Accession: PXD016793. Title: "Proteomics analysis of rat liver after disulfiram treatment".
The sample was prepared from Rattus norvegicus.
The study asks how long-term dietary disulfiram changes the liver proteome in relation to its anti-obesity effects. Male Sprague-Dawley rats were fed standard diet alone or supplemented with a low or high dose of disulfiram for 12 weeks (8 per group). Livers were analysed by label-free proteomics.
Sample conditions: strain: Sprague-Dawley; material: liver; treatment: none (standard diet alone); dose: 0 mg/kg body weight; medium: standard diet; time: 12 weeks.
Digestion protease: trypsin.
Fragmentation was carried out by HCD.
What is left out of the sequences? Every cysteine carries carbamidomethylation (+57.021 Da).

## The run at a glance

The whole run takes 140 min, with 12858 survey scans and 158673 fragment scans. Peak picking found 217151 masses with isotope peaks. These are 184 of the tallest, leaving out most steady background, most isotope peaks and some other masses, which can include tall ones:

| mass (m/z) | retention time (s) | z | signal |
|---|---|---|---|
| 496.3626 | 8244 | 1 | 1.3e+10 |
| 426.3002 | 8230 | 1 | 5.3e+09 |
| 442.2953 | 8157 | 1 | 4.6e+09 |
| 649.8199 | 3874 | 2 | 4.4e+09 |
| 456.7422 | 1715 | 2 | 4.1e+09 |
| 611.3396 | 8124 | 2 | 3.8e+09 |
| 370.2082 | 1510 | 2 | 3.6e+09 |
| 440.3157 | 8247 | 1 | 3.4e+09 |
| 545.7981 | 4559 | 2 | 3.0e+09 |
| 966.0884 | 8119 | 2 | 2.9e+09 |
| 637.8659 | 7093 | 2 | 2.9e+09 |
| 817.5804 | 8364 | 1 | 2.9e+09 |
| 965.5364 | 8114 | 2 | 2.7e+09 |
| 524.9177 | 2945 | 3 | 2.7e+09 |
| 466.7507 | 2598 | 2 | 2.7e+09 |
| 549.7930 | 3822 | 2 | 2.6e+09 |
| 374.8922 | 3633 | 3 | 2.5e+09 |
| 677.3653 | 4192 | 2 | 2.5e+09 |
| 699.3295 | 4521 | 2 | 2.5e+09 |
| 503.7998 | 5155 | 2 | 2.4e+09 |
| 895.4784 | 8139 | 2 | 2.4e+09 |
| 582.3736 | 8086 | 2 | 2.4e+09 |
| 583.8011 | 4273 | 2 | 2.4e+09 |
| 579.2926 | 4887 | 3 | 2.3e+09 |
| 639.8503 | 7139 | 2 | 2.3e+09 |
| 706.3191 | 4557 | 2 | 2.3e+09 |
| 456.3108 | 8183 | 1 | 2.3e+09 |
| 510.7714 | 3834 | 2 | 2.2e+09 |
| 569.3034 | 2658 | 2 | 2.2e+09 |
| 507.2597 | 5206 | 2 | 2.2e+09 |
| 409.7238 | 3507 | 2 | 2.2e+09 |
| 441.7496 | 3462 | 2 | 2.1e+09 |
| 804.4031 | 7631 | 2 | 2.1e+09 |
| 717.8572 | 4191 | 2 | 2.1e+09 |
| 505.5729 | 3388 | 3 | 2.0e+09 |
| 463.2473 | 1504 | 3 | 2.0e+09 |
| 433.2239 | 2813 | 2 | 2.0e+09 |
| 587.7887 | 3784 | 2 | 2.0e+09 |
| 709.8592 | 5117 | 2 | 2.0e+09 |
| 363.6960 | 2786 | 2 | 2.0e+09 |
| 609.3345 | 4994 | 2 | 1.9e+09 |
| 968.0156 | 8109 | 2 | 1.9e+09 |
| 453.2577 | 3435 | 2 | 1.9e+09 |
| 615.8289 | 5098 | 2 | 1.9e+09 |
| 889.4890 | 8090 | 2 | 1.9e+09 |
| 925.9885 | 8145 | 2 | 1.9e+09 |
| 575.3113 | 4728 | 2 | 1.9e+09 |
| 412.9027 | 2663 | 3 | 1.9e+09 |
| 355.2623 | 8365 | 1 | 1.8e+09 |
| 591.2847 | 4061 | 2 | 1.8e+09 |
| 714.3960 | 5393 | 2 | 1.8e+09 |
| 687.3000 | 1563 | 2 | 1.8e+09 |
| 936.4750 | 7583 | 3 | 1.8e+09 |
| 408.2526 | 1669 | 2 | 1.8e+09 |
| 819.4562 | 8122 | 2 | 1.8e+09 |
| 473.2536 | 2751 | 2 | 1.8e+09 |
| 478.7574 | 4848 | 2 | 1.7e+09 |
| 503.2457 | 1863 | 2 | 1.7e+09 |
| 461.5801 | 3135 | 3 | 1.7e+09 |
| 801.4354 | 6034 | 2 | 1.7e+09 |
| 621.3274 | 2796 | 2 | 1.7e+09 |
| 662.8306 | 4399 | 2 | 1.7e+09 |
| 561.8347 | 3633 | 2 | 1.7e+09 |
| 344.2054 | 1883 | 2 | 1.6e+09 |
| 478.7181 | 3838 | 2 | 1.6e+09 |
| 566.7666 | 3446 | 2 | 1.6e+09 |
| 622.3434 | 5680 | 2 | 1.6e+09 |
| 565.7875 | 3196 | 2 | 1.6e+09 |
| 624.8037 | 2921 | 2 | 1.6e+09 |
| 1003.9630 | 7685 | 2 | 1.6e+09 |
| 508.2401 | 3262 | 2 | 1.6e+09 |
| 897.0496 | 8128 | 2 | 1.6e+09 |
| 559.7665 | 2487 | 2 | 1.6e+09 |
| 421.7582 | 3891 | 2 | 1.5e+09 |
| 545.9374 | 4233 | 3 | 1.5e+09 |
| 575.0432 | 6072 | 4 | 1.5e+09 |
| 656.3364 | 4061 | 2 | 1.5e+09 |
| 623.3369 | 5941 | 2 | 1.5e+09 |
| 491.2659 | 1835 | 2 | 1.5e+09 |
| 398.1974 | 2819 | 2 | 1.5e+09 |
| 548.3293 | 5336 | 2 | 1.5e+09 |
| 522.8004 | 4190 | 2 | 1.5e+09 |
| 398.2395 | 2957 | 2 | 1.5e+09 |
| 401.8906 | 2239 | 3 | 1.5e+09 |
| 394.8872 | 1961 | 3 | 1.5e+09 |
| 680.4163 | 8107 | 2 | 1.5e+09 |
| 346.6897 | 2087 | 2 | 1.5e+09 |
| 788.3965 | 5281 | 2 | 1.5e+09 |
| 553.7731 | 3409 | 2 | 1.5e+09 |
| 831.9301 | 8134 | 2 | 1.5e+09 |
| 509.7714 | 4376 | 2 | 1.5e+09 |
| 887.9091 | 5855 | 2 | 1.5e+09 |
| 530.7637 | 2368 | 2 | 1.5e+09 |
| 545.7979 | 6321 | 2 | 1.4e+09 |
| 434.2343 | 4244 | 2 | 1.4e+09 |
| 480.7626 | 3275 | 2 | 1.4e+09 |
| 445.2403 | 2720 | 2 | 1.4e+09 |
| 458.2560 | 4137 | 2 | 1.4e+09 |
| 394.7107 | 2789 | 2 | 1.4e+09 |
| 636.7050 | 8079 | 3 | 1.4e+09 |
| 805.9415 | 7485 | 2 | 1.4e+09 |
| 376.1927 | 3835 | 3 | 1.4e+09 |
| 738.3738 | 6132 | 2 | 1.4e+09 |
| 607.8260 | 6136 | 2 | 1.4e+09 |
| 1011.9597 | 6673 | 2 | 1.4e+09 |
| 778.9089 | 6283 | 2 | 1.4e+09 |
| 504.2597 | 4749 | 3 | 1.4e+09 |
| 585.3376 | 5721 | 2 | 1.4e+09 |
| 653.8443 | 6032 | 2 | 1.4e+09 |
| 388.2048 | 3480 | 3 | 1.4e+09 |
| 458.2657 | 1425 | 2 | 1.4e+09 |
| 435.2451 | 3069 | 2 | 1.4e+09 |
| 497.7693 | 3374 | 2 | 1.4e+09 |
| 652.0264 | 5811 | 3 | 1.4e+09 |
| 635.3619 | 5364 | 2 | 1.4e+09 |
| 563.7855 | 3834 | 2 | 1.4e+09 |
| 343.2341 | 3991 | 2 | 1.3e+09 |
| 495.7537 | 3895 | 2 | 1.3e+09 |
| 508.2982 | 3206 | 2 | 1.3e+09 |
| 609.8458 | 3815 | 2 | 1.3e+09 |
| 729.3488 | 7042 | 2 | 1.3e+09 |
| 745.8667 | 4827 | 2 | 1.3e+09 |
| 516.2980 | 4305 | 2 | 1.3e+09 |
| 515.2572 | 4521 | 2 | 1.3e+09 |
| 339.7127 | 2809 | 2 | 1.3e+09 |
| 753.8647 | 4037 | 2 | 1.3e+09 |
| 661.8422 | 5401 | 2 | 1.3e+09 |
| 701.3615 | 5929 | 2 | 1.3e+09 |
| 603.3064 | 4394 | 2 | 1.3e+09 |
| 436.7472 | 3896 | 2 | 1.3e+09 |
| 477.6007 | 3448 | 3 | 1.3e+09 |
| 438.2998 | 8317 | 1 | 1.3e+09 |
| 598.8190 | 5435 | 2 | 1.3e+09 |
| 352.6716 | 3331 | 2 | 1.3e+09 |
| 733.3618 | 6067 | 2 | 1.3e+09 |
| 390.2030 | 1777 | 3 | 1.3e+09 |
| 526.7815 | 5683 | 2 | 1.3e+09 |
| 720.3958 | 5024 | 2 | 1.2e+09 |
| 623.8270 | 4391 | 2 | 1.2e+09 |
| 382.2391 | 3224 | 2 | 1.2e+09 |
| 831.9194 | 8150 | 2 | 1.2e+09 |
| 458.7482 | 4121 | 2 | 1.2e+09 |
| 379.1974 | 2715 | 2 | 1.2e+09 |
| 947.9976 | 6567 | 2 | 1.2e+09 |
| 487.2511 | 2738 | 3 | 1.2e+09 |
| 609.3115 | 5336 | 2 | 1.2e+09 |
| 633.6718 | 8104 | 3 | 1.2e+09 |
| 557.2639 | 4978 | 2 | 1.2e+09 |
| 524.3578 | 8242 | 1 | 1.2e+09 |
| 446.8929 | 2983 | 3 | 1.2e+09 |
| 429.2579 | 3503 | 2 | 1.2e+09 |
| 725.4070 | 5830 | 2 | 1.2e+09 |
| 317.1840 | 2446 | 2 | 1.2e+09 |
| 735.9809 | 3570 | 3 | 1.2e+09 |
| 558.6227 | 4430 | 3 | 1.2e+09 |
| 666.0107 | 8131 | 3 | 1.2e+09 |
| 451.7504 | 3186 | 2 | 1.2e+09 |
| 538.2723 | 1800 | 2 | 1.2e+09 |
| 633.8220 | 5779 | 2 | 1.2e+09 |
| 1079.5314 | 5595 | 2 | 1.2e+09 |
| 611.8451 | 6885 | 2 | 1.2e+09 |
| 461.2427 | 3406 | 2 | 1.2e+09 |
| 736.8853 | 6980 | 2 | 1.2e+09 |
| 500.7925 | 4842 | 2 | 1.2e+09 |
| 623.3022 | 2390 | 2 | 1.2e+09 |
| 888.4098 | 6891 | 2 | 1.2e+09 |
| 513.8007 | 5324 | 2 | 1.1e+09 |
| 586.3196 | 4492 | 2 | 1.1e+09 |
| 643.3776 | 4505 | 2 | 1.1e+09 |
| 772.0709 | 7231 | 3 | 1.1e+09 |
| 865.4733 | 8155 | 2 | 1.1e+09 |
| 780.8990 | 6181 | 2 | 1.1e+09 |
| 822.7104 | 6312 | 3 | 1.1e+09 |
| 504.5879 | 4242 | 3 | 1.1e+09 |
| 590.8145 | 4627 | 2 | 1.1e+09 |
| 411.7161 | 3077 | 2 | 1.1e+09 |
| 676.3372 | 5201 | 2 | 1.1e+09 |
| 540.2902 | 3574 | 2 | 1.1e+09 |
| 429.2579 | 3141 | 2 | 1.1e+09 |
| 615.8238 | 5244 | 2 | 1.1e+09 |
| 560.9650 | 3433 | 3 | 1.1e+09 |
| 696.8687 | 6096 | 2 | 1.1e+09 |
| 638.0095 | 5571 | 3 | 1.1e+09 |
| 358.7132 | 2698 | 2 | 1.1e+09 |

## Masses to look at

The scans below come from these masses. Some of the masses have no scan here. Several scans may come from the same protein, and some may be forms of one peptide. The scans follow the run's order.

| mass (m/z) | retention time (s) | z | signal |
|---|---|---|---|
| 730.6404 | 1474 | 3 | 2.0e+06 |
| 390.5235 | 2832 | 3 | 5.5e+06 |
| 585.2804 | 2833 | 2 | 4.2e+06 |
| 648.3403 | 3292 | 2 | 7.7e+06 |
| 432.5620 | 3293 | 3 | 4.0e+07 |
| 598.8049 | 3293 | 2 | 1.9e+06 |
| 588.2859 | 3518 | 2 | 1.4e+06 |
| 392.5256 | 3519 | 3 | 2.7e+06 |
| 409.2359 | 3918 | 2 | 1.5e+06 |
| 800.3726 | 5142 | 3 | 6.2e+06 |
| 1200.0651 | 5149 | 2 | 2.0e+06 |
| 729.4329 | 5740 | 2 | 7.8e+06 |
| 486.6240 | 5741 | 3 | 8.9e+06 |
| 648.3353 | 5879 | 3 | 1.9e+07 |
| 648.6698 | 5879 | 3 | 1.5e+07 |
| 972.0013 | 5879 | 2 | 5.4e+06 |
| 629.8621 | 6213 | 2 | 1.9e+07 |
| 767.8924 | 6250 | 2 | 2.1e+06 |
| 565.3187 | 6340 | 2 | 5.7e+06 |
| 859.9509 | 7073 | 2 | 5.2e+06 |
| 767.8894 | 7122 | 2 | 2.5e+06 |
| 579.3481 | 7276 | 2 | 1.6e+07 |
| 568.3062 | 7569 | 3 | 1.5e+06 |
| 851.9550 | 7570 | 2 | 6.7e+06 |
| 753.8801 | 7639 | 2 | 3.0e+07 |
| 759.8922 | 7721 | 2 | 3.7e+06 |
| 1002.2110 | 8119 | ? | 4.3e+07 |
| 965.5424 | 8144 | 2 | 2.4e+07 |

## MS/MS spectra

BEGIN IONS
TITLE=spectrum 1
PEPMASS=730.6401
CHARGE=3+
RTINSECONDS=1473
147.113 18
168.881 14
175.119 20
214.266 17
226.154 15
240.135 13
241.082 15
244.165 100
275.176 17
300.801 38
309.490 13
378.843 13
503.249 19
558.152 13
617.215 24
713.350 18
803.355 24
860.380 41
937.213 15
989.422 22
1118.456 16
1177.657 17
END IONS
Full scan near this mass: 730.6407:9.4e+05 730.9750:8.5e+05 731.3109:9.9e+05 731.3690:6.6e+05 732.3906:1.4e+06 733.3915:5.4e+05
Interpretation: QKANEEDEQEEGGDGASGDPK (90%)
Ion assignments: y1 at 147.11; y2 at 244.17; y5 at 503.25; y9 at 803.36; y10 at 860.38; y11 at 989.42; y12 at 1118.46; y2-18 at 226.15; b2-17 at 240.14

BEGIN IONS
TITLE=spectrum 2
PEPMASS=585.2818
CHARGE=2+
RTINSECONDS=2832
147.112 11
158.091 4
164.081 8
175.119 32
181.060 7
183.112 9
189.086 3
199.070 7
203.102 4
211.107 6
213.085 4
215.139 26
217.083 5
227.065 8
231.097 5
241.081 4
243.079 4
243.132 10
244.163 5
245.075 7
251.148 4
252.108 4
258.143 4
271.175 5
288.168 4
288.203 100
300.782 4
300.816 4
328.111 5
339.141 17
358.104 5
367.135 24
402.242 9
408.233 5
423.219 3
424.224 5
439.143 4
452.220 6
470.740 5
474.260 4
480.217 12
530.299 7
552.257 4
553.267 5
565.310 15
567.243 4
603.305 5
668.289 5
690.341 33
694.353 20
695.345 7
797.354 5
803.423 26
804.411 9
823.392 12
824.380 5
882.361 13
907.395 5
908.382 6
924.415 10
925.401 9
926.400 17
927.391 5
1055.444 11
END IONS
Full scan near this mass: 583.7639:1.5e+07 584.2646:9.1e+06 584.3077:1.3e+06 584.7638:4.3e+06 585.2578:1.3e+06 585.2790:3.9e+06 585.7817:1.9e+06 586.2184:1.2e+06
Interpretation: N[+0.9840]GGHLSEADIR (95%)
Ion assignments: y1 at 175.12; y2 at 288.20; y4 at 474.26; y5 at 603.31; y6 at 690.34; y7 at 803.42; y8^2+ at 470.74; b4 at 367.14; b5 at 480.22; b6 at 567.24; b9 at 882.36; y1-17 at 158.09; y2-17 at 271.18; a4 at 339.14; SE-28 internal at 189.09; SE-18 internal at 199.07; SE internal at 217.08; HL internal at 251.15; GGH internal at 252.11

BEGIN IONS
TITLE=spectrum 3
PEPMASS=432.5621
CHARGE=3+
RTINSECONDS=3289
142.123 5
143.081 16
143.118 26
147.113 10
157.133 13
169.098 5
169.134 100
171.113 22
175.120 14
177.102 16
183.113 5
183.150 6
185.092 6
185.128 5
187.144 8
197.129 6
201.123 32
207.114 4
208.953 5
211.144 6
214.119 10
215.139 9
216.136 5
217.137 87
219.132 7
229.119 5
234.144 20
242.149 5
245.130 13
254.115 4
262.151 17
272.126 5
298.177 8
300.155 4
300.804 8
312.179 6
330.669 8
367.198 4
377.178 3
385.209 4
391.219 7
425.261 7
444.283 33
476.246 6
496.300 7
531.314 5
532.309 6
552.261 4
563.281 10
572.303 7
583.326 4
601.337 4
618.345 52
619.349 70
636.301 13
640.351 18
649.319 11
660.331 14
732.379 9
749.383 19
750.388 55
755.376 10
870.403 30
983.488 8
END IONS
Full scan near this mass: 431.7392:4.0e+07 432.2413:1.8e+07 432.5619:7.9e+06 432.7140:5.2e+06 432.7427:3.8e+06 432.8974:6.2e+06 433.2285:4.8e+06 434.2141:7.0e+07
Interpretation: VAAALDDGSALHR (99%)
Ion assignments: y1 at 175.12; y2 at 312.18; y3 at 425.26; y4 at 496.30; y5 at 583.33; y6 at 640.35; y7 at 755.38; y8 at 870.40; y9 at 983.49; y11^2+ at 563.28; b2 at 171.11; b3 at 242.15; a2 at 143.12
Apparently also in the isolation window: IMSSPLSK, charge 2, m/z 431.74; its peaks: y1 at 147.11; y2 at 234.14; b2 at 245.13; y4 at 444.28; y5 at 531.31; y6 at 618.35; y7 at 749.38

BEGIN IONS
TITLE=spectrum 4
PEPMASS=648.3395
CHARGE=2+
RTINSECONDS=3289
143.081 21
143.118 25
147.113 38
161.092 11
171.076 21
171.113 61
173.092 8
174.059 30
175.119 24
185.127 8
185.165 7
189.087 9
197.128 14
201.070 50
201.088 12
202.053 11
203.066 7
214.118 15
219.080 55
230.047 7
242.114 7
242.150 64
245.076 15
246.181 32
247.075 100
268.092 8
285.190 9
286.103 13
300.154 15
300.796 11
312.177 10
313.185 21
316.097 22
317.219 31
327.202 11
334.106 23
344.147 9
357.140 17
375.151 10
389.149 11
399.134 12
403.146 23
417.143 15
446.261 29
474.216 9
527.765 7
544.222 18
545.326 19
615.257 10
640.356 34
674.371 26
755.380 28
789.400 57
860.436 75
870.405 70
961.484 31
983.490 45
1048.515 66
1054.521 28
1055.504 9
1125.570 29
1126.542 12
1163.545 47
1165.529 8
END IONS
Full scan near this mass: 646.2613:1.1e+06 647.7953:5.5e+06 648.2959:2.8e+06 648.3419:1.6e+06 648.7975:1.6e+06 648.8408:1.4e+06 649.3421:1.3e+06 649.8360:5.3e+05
Same neutral mass as scan 3, in a different charge state and at about the same time. The peaks in common include that scan's b2, b3, y1, y2, y6, y7, y8 and y9.
Interpretation: VAAALDDGSALHR (99%)
Ion assignments: y1 at 175.12; y2 at 312.18; y6 at 640.36; y7 at 755.38; y8 at 870.41; y9 at 983.49; y10 at 1054.52; y10^2+ at 527.77; y11 at 1125.57; b2 at 171.11; b3 at 242.15; b4 at 313.19; a2 at 143.12; a4 at 285.19; AAA internal at 214.12; ALD internal at 300.15; AAAL internal at 327.20; LDD internal at 344.15
Apparently also in the isolation window: MDSTANEVEAVK, charge 2, m/z 647.31; its peaks: y1 at 147.11; y2 at 246.18; b2 at 247.08; y3 at 317.22; b3 at 334.11; y4 at 446.26; y5 at 545.33; y6 at 674.37

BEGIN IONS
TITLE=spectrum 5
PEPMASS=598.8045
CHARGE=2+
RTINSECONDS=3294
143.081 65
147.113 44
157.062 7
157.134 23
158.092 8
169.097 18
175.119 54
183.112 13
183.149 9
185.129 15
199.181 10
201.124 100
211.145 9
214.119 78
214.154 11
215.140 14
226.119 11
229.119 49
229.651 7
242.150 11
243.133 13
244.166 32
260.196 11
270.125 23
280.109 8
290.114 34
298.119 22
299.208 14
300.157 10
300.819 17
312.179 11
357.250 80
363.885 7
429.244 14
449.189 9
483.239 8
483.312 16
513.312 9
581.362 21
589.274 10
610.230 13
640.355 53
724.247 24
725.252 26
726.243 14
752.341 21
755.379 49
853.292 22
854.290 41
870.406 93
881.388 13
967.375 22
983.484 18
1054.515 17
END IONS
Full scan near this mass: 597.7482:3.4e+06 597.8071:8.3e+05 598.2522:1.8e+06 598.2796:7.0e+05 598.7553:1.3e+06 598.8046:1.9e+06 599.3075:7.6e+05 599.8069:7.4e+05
Compared with scan 4, the neutral mass is about 99.07 Da lighter. The two peak together, so the shorter may have broken off the longer in the ion source. Shared peaks include that scan's y1, y2, y6, y7, y8 and y9. Moved by the same mass: scan 4's b3 to 143.08 (b2 here), b4 to 214.12 (b3 here).
Interpretation: AAALDDGSALHR (99%)
Ion assignments: y1 at 175.12; y2 at 312.18; y6 at 640.36; y7 at 755.38; y8 at 870.41; y9 at 983.48; b2 at 143.08; b3 at 214.12; y1-17 at 158.09; y9-18^2+ at 483.24; ALD internal at 300.16

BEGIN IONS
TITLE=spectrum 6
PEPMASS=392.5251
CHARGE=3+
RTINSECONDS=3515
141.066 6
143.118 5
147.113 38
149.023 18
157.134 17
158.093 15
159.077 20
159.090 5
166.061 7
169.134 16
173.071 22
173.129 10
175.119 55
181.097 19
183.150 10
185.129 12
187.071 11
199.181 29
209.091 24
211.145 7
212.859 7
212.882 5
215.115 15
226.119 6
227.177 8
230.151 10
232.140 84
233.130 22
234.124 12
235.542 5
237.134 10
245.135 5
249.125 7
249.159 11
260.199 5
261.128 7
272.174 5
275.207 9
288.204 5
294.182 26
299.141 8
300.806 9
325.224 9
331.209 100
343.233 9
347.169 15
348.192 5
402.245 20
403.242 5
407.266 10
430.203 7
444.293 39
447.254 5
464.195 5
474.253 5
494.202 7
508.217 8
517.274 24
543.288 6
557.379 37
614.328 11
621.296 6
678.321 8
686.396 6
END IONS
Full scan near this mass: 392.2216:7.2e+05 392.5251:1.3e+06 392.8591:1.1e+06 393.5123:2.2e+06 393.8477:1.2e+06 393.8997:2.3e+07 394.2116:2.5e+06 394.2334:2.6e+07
Interpretation: NFVHALM[+15.9949]DGR (98%)
Ion assignments: y1 at 175.12; y2 at 232.14; y3 at 347.17; y4 at 494.20; y6 at 678.32; y1-17 at 158.09; y2-17 at 215.12; y4-64 at 430.20; y5-64 at 543.29; y6-64 at 614.33; a2 at 234.12

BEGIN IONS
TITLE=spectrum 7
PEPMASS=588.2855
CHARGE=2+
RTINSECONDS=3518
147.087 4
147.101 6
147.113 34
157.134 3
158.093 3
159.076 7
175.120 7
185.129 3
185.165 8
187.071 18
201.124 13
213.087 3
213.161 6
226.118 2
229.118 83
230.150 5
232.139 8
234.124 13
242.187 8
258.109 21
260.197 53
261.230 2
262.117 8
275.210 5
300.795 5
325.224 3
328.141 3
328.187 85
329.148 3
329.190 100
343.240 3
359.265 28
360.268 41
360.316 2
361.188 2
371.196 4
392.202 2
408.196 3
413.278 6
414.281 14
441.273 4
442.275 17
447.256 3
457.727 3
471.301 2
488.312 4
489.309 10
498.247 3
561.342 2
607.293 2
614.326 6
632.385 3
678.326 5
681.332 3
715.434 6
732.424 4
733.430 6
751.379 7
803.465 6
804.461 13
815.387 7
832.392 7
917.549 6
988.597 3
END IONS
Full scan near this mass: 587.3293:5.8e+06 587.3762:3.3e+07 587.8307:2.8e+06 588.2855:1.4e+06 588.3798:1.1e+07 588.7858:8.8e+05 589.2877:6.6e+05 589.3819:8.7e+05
Same neutral mass as scan 6, at another charge and at about the same time. Recurring here: that scan's y1, y2 and y6.
Interpretation: NFVHALM[+15.9949]DGR (90%)
Ion assignments: y1 at 175.12; y2 at 232.14; y5 at 607.29; y6 at 678.33; y7 at 815.39; y7^2+ at 408.20; y8^2+ at 457.73; b2 at 262.12; b3 at 361.19; b4 at 498.25; y1-17 at 158.09; y6-64 at 614.33; a2 at 234.12
Apparently also in the isolation window: DAALATALGDKK, charge 2, m/z 587.33; its peaks: y1 at 147.11; b2 at 187.07; b3 at 258.11; y2 at 275.21; b4 at 371.20; y4 at 447.26; y7 at 732.42; y8 at 803.47

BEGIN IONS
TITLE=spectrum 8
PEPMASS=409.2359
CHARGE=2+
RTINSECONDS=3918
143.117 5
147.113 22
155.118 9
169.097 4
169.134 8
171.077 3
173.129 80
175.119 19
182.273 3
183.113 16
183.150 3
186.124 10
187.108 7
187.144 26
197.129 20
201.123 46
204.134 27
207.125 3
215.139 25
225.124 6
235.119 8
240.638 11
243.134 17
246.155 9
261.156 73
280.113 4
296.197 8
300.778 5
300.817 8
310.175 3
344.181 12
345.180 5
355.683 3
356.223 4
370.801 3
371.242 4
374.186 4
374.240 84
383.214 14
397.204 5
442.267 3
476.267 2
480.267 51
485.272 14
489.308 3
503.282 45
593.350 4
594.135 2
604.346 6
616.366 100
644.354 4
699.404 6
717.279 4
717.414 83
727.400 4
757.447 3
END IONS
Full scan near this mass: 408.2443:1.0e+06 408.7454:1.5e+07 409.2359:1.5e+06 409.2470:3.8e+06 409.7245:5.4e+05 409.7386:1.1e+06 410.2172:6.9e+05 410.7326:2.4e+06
Interpretation: [-17.0265]-QLLPHAR (90%)
Ion assignments: y1 at 175.12; y2 at 246.16; y3 at 383.21; y4 at 480.27; y4^2+ at 240.64; y5 at 593.35; b2 at 225.12; a2 at 197.13

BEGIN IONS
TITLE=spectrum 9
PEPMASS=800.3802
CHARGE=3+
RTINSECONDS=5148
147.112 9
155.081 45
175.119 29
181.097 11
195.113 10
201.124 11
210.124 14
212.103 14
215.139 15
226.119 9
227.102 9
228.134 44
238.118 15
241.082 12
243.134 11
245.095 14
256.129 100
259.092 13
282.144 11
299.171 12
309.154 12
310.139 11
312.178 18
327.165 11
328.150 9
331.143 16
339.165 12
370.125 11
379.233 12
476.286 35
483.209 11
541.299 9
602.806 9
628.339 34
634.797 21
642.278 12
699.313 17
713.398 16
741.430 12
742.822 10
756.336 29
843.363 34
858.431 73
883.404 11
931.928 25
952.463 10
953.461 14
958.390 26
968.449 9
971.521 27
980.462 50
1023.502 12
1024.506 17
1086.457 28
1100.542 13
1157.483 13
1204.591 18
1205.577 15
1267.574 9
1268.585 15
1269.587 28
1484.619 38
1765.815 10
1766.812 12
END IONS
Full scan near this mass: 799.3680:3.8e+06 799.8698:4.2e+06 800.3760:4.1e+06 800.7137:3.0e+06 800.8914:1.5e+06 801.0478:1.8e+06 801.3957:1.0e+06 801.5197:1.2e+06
Interpretation: [+42.0106]-AAPGTPPPLAPETAGADSGGGSGEHR (99%)
Ion assignments: y1 at 175.12; y2 at 312.18; y7 at 699.31; y8 at 756.34; y9 at 843.36; y10 at 958.39; y12 at 1086.46; y13 at 1157.48; y16 at 1484.62; y16^2+ at 742.82; y19 at 1765.82; y19^2+ at 883.40; y20^2+ at 931.93; y21^2+ at 980.46; b3 at 282.14; b4 at 339.17; APG internal at 226.12; PGT-18 internal at 238.12; PGT internal at 256.13; PET-18 internal at 310.14; APGT internal at 327.17; PET internal at 328.15; PPLA internal at 379.23; PPPLA internal at 476.29; y19 isotope at 1766.81

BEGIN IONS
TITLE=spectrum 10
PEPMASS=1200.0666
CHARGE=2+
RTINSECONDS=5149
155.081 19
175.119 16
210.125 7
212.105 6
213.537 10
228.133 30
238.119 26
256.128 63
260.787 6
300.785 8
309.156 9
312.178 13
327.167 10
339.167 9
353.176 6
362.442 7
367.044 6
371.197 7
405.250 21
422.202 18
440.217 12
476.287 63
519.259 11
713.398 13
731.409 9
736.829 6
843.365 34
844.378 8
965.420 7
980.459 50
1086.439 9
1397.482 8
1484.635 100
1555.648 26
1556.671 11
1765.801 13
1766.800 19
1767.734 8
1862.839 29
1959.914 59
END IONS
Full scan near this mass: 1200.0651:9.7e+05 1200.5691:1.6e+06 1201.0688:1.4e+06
The same neutral mass as scan 9, at another charge and at about the same time. The peaks in common include scan 9's b4, y1, y2, y9, y12, y16, y19 and y21^2+.
Interpretation: [+42.0106]-AAPGTPPPLAPETAGADSGGGSGEHR (90%)
Ion assignments: y1 at 175.12; y2 at 312.18; y9 at 843.37; y12 at 1086.44; y16 at 1484.64; y17 at 1555.65; y19 at 1765.80; y20 at 1862.84; y21 at 1959.91; y21^2+ at 980.46; b4 at 339.17; b5 at 440.22; b5-18 at 422.20; b6-18 at 519.26; PG internal at 155.08; PGT-18 internal at 238.12; PGT internal at 256.13; APGT internal at 327.17; PPPL internal at 405.25; PPPLA internal at 476.29; y19 isotope at 1766.80

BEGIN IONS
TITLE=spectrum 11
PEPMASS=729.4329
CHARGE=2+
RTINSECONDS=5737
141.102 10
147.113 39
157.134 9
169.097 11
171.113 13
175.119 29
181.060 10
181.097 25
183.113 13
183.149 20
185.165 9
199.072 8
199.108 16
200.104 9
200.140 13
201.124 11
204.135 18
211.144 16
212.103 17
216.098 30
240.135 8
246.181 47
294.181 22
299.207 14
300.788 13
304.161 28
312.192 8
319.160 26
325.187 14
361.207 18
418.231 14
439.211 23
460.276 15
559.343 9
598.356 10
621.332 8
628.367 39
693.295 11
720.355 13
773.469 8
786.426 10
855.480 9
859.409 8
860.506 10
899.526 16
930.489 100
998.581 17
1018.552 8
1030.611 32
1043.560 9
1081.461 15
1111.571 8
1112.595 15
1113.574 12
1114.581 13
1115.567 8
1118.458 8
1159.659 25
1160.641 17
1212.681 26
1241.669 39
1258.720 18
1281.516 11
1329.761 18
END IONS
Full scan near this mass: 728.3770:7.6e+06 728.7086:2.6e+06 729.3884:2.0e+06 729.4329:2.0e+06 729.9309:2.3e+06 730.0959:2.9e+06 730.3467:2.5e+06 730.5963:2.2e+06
Interpretation: KAVEGLSTLVVDVK (99%)
Ion assignments: y1 at 147.11; y2 at 246.18; y3 at 361.21; y4 at 460.28; y5 at 559.34; y7 at 773.47; y8 at 860.51; y10 at 1030.61; y11 at 1159.66; y12 at 1258.72; y13 at 1329.76; b2 at 200.14; b3 at 299.21; b6 at 598.36; b8 at 786.43; b9 at 899.53; b10 at 998.58; b12 at 1212.68; b2-17 at 183.11

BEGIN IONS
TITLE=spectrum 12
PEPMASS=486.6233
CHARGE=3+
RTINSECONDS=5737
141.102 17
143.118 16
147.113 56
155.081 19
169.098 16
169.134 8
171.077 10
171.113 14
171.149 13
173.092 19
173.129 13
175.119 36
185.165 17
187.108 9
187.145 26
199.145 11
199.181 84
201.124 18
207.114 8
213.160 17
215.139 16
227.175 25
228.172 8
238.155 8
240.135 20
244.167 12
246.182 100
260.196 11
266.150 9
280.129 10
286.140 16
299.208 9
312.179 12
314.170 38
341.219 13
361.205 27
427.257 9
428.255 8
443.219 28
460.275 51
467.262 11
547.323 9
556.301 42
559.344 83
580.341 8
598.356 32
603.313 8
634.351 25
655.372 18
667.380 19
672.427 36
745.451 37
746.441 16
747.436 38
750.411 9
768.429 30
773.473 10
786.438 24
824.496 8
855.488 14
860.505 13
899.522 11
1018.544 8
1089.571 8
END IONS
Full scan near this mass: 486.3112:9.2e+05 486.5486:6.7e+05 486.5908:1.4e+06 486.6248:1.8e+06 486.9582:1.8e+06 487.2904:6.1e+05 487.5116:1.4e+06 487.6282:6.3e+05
Same neutral mass as scan 11, at another charge and at about the same time. Recurring here: that scan's b9, y1, y2, y3, y4, y5, y7 and y8.
Interpretation: KAVEGLSTLVVDVK (99%)
Ion assignments: y1 at 147.11; y2 at 246.18; y3 at 361.21; y4 at 460.28; y5 at 559.34; y6 at 672.43; y7 at 773.47; y8 at 860.51; y11^2+ at 580.34; b3 at 299.21; b4 at 428.26; b6 at 598.36; b8 at 786.44; b9 at 899.52; y2-18 at 228.17; b3-18^2+ at 141.10; b5-18 at 467.26; b7-18 at 667.38; b8-18 at 768.43; VEG internal at 286.14; VVD internal at 314.17; LVVD internal at 427.26

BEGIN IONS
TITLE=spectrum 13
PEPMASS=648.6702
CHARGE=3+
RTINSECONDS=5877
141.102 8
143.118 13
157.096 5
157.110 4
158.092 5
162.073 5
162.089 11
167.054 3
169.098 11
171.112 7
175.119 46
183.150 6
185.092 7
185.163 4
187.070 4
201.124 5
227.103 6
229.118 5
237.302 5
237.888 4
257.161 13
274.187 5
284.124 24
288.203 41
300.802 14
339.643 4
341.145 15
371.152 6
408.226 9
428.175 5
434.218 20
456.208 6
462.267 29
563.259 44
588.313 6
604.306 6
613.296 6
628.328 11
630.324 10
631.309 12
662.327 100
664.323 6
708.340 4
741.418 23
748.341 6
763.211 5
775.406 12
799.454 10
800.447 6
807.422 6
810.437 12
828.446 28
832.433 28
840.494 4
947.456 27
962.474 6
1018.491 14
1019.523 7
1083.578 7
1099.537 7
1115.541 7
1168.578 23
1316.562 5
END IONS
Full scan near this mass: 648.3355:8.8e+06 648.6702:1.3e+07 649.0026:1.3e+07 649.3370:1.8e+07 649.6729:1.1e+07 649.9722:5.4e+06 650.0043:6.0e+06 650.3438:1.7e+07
Interpretation: KQEELLSPADGIVECVR at M+1 (99%)
Ion assignments: y1 at 175.12; y2 at 274.19; y3 at 434.22; y4 at 563.26; y5 at 662.33; y6 at 775.41; y7 at 832.43; y8 at 947.46; y9 at 1018.49; y10 at 1115.54; b2 at 257.16; b5 at 628.33; b6 at 741.42; b7 at 828.45; b11 at 1168.58; y1-17 at 158.09; b3-17^2+ at 185.09; b7-18 at 810.44; a7 at 800.45; PA-28 internal at 141.10; GI-28 internal at 143.12; PA internal at 169.10; GI internal at 171.11; AD internal at 187.07; LS internal at 201.12; VE internal at 229.12; PAD internal at 284.12; PADG internal at 341.15; SPAD internal at 371.15

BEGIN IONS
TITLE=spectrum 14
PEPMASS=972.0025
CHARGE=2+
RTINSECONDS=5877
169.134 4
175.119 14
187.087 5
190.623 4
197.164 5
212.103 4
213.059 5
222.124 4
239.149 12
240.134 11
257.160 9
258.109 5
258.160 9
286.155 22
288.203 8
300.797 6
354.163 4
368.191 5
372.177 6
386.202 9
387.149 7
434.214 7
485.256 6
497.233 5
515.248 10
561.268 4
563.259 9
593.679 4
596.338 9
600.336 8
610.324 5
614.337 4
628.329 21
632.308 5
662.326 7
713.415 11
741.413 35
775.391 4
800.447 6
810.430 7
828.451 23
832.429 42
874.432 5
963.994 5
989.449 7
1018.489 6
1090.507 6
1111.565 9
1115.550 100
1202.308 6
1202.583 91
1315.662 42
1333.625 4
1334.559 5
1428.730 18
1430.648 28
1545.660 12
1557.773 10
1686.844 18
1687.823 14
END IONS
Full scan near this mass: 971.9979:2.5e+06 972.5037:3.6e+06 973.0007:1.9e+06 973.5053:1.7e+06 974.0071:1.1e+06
Interpretation: KQEELLSPADGIVECVR (99%)
Ion assignments: y1 at 175.12; y3 at 434.21; y4 at 563.26; y5 at 662.33; y7 at 832.43; y9 at 1018.49; y10 at 1115.55; y11 at 1202.58; y12 at 1315.66; y13 at 1428.73; y14 at 1557.77; y15 at 1686.84; b2 at 257.16; b3 at 386.20; b4 at 515.25; b5 at 628.33; b6 at 741.41; b7 at 828.45; b10 at 1111.57; b2-18 at 239.15; b2-17 at 240.13; b3-18 at 368.19; b4-18 at 497.23; b5-18 at 610.32; b7-18 at 810.43; a5 at 600.34; a6 at 713.42; a7 at 800.45; QE internal at 258.11; EEL-18 internal at 354.16; EEL internal at 372.18; QEE internal at 387.15; EELL internal at 485.26

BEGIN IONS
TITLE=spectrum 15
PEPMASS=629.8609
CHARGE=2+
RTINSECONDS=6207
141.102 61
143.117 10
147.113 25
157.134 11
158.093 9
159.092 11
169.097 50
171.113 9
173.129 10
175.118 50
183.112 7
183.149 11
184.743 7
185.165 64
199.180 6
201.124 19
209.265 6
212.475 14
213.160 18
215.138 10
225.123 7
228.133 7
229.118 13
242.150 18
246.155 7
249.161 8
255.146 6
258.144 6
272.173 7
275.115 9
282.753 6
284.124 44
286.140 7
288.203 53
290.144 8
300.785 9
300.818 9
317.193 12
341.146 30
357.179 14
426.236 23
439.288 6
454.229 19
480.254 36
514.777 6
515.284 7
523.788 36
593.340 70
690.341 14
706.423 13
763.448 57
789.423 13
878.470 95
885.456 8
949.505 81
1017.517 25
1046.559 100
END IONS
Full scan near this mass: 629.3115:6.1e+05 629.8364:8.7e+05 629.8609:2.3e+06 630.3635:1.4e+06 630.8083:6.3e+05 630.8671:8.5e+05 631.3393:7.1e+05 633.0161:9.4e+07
Interpretation: LVPADGILYAAR (99%)
Ion assignments: y1 at 175.12; y2 at 246.16; y3 at 317.19; y4 at 480.25; y5 at 593.34; y6 at 706.42; y7 at 763.45; y8 at 878.47; y9 at 949.51; y10 at 1046.56; y10^2+ at 523.79; b2 at 213.16; y1-17 at 158.09; y10-18^2+ at 514.78; a2 at 185.17; PA-28 internal at 141.10; GI-28 internal at 143.12; PA internal at 169.10; GI internal at 171.11; PAD internal at 284.12; DGI internal at 286.14; PADG internal at 341.15; ADGI internal at 357.18; PADGI internal at 454.23

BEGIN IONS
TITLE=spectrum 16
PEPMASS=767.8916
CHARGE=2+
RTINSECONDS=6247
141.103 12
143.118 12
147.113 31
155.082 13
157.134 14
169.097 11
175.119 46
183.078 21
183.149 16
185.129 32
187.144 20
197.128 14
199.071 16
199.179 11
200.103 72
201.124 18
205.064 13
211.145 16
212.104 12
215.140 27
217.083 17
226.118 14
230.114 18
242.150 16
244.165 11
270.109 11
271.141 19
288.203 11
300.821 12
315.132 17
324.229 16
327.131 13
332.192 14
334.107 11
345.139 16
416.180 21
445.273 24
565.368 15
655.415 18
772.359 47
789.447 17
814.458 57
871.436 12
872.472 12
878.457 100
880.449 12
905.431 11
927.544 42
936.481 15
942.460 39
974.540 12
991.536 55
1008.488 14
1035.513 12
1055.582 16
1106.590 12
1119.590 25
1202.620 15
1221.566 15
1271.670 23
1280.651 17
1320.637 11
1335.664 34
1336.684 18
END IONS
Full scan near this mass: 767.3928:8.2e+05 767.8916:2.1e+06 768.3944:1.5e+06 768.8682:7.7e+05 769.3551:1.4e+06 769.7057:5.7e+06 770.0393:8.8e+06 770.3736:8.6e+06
Interpretation: AQDTQIGAM[+15.9949]LMAIR (55%); alternatively AQDTQIGAMLM[+15.9949]AIR (40%)
Positional isomers that this scan does not fully resolve.
Ion assignments, assuming the first: y1 at 175.12; y2 at 288.20; y8 at 878.46; y9 at 991.54; y10 at 1119.59; y12 at 1335.66; b2 at 200.10; b3 at 315.13; b4 at 416.18; y8-64 at 814.46; y9-64 at 927.54; y11-18 at 1202.62; y12-64 at 1271.67; b2-17 at 183.08; IGA internal at 242.15; QDT-18 internal at 327.13; QDT internal at 345.14

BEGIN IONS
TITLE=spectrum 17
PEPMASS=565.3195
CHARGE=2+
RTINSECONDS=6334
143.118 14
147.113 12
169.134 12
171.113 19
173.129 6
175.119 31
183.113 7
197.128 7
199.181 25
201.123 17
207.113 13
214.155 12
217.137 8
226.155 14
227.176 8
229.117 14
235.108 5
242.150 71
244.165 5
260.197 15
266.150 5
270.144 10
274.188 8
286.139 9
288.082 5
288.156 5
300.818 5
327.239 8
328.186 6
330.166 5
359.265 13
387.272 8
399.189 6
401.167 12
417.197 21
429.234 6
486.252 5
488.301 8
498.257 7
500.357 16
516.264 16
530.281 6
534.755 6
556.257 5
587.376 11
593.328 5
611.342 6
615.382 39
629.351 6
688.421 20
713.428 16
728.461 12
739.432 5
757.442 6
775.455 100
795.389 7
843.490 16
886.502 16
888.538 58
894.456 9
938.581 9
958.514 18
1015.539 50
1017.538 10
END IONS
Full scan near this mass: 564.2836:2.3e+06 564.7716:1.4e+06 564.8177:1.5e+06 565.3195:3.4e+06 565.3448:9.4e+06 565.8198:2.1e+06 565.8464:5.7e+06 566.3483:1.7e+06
Interpretation: no confident match

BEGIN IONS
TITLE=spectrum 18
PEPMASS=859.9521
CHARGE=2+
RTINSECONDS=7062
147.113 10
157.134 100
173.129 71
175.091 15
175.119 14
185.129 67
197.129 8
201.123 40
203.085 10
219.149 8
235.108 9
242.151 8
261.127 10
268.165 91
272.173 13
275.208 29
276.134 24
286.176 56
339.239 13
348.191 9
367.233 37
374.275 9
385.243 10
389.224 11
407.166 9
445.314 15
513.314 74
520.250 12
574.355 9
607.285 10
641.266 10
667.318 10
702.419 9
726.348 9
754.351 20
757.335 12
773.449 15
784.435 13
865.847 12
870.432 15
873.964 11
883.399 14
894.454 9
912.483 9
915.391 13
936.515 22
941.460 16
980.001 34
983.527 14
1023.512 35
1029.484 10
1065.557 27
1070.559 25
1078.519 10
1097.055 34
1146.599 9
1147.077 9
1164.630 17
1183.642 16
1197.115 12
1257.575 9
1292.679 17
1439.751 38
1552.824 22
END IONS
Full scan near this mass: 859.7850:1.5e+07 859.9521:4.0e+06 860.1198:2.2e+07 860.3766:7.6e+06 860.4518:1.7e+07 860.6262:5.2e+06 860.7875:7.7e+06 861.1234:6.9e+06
Interpretation: FQLM[+15.9949]LSAQGVDPGLAR (90%)
Ion assignments: y1 at 175.12; y5 at 513.31; y8 at 784.44; y9 at 912.48; y10 at 983.53; y11 at 1070.56; y12 at 1183.64; b2 at 276.13
Apparently also in the isolation window: AITVFSPDGHLFQVEYAQEAVKK, charge 3, m/z 859.79; its peaks: y1 at 147.11; b2 at 185.13; y2 at 275.21; b3 at 286.18; y3 at 374.28; b4 at 385.24; y4 at 445.31; y5 at 574.36; y6 at 702.42; y7 at 773.45; y8 at 936.52; y9 at 1065.56; y10 at 1164.63; y11 at 1292.68; y12 at 1439.75

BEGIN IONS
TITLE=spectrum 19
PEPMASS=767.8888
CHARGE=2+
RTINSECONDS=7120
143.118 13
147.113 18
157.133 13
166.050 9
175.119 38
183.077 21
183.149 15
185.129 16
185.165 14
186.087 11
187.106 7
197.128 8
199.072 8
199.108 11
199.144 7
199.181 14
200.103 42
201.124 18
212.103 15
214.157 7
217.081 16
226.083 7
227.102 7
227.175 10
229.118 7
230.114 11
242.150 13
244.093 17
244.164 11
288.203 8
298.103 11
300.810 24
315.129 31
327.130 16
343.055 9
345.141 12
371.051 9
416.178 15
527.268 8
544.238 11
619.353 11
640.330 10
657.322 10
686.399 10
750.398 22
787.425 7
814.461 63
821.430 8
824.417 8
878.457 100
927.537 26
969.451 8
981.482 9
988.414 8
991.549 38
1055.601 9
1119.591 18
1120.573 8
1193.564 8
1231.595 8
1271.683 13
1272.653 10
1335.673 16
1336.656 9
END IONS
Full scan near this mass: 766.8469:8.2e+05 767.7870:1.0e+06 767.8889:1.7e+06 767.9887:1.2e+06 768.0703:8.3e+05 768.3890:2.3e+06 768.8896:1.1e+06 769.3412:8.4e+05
Interpretation: AQDTQIGAMLM[+15.9949]AIR (90%); alternatively AQDTQIGAM[+15.9949]LMAIR (5%)
Positional isomers that this scan does not fully resolve.
Ion assignments, assuming the first: y1 at 175.12; y2 at 288.20; y5 at 619.35; y6 at 750.40; y7 at 821.43; y8 at 878.46; y9 at 991.55; y10 at 1119.59; y12 at 1335.67; b2 at 200.10; b3 at 315.13; b4 at 416.18; b5 at 544.24; b6 at 657.32; y6-64 at 686.40; y8-64 at 814.46; y9-64 at 927.54; y10-64 at 1055.60; y12-64 at 1271.68; b2-17 at 183.08; b3-17 at 298.10; AI-28 internal at 157.13; AI internal at 185.13; DT-18 internal at 199.07; TQ-18 internal at 212.10; QI-28 internal at 214.16; DT internal at 217.08; TQ internal at 230.11; QI internal at 242.15; QD internal at 244.09; QDT-18 internal at 327.13; QDT internal at 345.14

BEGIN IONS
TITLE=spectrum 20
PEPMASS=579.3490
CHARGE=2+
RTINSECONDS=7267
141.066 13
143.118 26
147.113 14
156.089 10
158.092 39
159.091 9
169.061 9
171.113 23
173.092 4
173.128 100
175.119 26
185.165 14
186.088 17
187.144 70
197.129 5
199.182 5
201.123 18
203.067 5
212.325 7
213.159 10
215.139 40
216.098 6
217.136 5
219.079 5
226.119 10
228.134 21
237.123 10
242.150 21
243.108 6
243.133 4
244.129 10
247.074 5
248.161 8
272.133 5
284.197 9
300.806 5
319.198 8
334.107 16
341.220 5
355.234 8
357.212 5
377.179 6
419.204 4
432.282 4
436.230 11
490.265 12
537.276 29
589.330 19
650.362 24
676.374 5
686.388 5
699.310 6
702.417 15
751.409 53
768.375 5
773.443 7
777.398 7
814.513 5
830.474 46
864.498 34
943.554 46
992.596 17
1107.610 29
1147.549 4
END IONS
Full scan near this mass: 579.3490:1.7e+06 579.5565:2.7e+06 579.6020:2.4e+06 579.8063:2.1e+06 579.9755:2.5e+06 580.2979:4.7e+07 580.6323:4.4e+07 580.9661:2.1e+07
Interpretation: TLLGALVLSDR (99%)
Ion assignments: y1 at 175.12; y3 at 377.18; y4 at 490.27; y5 at 589.33; y6 at 702.42; y7 at 773.44; y8 at 830.47; y9 at 943.55; b2 at 215.14; y1-17 at 158.09; y2-18 at 272.13; b2-18 at 197.13; a2 at 187.14; LGA internal at 242.15; LLG internal at 284.20; LLGA internal at 355.23
Apparently also in the isolation window: VAGLLVLNYSHDYNHWLATK, charge 4, m/z 579.30; its peaks: y1 at 147.11; b2 at 171.11; b3 at 228.13; y2 at 248.16; y3 at 319.20; b4 at 341.22; y4 at 432.28; y9 at 1147.55

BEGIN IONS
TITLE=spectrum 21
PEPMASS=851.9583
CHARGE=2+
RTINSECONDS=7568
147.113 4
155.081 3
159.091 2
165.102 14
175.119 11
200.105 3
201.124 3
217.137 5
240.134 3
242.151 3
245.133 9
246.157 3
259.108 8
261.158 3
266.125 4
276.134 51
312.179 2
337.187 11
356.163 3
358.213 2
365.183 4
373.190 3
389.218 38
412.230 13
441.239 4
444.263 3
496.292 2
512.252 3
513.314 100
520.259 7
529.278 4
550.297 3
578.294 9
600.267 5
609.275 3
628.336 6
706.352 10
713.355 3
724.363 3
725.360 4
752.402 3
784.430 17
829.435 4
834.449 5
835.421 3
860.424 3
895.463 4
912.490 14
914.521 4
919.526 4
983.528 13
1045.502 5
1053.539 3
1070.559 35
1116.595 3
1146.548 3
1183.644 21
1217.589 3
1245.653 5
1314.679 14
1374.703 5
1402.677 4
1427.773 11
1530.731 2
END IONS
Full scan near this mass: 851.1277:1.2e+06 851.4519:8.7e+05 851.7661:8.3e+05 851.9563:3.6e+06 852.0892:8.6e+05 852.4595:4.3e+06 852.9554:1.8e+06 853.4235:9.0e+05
Relative to scan 18, the neutral mass is about 15.99 Da lighter. Recurring here: scan 18's b2, y1, y5, y8, y9, y10, y11 and y12.
Interpretation: FQLMLSAQGVDPGLAR (90%)
Ion assignments: y1 at 175.12; y2 at 246.16; y5 at 513.31; y6 at 628.34; y8 at 784.43; y9 at 912.49; y10 at 983.53; y11 at 1070.56; y12 at 1183.64; y13 at 1314.68; y14 at 1427.77; b2 at 276.13; b3 at 389.22; b4 at 520.26; y5-17 at 496.29; y9-17 at 895.46; y11-17 at 1053.54; b2-17 at 259.11; PG internal at 155.08; AQ internal at 200.11; LS internal at 201.12; LM-28 internal at 217.14; QL internal at 242.15; LM internal at 245.13; LML internal at 358.21; QLM internal at 373.19

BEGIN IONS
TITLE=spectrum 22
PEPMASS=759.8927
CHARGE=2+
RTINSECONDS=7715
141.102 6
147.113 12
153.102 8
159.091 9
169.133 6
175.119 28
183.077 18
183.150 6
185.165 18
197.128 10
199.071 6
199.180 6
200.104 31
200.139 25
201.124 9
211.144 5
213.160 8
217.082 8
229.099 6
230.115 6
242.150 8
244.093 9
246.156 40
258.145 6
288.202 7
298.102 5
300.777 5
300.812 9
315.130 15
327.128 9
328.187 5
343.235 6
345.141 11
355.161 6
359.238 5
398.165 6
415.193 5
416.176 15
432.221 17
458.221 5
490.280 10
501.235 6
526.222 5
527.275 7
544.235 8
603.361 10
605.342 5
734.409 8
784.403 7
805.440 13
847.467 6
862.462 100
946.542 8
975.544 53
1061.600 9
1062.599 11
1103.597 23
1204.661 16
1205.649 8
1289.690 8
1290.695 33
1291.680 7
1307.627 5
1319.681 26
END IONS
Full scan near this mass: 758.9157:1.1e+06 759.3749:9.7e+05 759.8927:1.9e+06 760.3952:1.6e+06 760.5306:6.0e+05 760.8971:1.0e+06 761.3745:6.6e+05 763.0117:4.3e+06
Compared with scan 19, this peptide measures about 15.99 Da lighter. Shared peaks include that scan's b2, b3, b4, b5, y1 and y2. Moved by the same mass: that scan's y5 to 603.36, y6 to 734.41, y7 to 805.44, y8 to 862.46, y9 to 975.54.
Interpretation: AQDTQIGAMLMAIR (99%)
Ion assignments: y1 at 175.12; y2 at 288.20; y3 at 359.24; y4 at 490.28; y5 at 603.36; y6 at 734.41; y7 at 805.44; y8 at 862.46; y9 at 975.54; y10 at 1103.60; y11 at 1204.66; y12 at 1319.68; b2 at 200.10; b3 at 315.13; b4 at 416.18; b5 at 544.24; b2-17 at 183.08; b3-17 at 298.10; b4-18 at 398.17; b5-18 at 526.22; DT-18 internal at 199.07; DT internal at 217.08; TQ internal at 230.12; QI internal at 242.15; QD internal at 244.09; QDT-18 internal at 327.13; QDT internal at 345.14; DTQI internal at 458.22

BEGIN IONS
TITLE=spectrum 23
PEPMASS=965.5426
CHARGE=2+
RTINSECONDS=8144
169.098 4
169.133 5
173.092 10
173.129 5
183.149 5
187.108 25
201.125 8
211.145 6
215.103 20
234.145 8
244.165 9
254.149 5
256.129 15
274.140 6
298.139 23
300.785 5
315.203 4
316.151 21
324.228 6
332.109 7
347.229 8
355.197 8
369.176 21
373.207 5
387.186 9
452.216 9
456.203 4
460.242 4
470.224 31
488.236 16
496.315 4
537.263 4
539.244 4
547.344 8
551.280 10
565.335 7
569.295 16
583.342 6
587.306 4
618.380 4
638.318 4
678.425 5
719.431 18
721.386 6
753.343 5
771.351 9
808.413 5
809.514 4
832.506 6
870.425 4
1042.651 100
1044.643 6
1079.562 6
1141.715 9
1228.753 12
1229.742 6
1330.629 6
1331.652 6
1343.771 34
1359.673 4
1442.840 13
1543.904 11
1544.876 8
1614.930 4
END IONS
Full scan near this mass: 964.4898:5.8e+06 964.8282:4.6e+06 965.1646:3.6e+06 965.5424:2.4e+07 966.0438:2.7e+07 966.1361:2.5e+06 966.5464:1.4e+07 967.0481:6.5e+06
Interpretation: DVTATVDSVPLITASILSK (99%)
Ion assignments: y2 at 234.15; y3 at 347.23; y5 at 547.34; y6 at 618.38; y7 at 719.43; y8 at 832.51; y10 at 1042.65; y11 at 1141.72; y12 at 1228.75; y13 at 1343.77; y14 at 1442.84; y15 at 1543.90; y16 at 1614.93; b2 at 215.10; b3 at 316.15; b4 at 387.19; b5 at 488.24; b6 at 587.31; b3-18 at 298.14; b4-18 at 369.18; b5-18 at 470.22; b6-18 at 569.30; b8-18 at 771.35; b9-18 at 870.43; a2 at 187.11; a5 at 460.24; TA internal at 173.09; VT-28 internal at 173.13; PL-28 internal at 183.15; VT internal at 201.13; PL internal at 211.15; TAT-18 internal at 256.13; TAT internal at 274.14; PLI internal at 324.23; VTAT internal at 373.21; PLITA internal at 496.32; PLITAS internal at 583.34

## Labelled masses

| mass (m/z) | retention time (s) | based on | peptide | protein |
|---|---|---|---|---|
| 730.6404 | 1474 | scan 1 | QKANEEDEQEEGGDGASGDPK | Pdap1 |
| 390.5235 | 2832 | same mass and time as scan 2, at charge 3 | N[+0.9840]GGHLSEADIR | Tymp |
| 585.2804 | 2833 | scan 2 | N[+0.9840]GGHLSEADIR | Tymp |
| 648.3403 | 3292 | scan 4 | VAAALDDGSALHR | Tymp |
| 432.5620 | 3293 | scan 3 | VAAALDDGSALHR | Tymp |
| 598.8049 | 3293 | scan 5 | AAALDDGSALHR | Tymp |
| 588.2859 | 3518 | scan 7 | NFVHALM[+15.9949]DGR | Tymp |
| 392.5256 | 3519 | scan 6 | NFVHALM[+15.9949]DGR | Tymp |
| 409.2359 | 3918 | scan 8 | [-17.0265]-QLLPHAR | Tymp |
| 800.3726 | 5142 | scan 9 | [+42.0106]-AAPGTPPPLAPETAGADSGGGSGEHR | Tymp |
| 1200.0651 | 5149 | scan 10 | [+42.0106]-AAPGTPPPLAPETAGADSGGGSGEHR | Tymp |
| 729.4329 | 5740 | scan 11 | KAVEGLSTLVVDVK | Tymp |
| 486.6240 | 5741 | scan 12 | KAVEGLSTLVVDVK | Tymp |
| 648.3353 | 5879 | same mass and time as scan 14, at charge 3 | KQEELLSPADGIVECVR | Tymp |
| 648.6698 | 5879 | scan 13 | KQEELLSPADGIVECVR at M+1 | Tymp |
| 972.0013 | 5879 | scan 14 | KQEELLSPADGIVECVR | Tymp |
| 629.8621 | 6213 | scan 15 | LVPADGILYAAR | Tymp |
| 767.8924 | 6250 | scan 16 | AQDTQIGAM[+15.9949]LMAIR (site uncertain) | Tymp |
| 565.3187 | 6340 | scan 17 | not assigned | - |
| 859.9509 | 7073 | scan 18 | FQLM[+15.9949]LSAQGVDPGLAR | Tymp |
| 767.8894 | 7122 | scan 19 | AQDTQIGAMLM[+15.9949]AIR (site uncertain) | Tymp |
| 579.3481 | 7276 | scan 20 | TLLGALVLSDR | Tymp |
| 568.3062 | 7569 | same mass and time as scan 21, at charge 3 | FQLMLSAQGVDPGLAR | Tymp |
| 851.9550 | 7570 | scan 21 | FQLMLSAQGVDPGLAR | Tymp |
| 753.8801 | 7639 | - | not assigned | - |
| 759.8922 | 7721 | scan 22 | AQDTQIGAMLMAIR | Tymp |
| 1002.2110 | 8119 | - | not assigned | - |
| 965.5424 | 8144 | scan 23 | DVTATVDSVPLITASILSK | Tymp |

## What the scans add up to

- Scans 2, 3, 4, 5, 6, 7, 8, 9, 10, 11, 12, 13, 14, 15, 16, 18, 19, 20, 21, 22 and 23: 13 peptides of Thymidine phosphorylase (Tymp, Q5FVR2). These scans cover residues 2-27, 38-72, 184-228, 323-351, 363-386 and 447-457 of its 476 residues.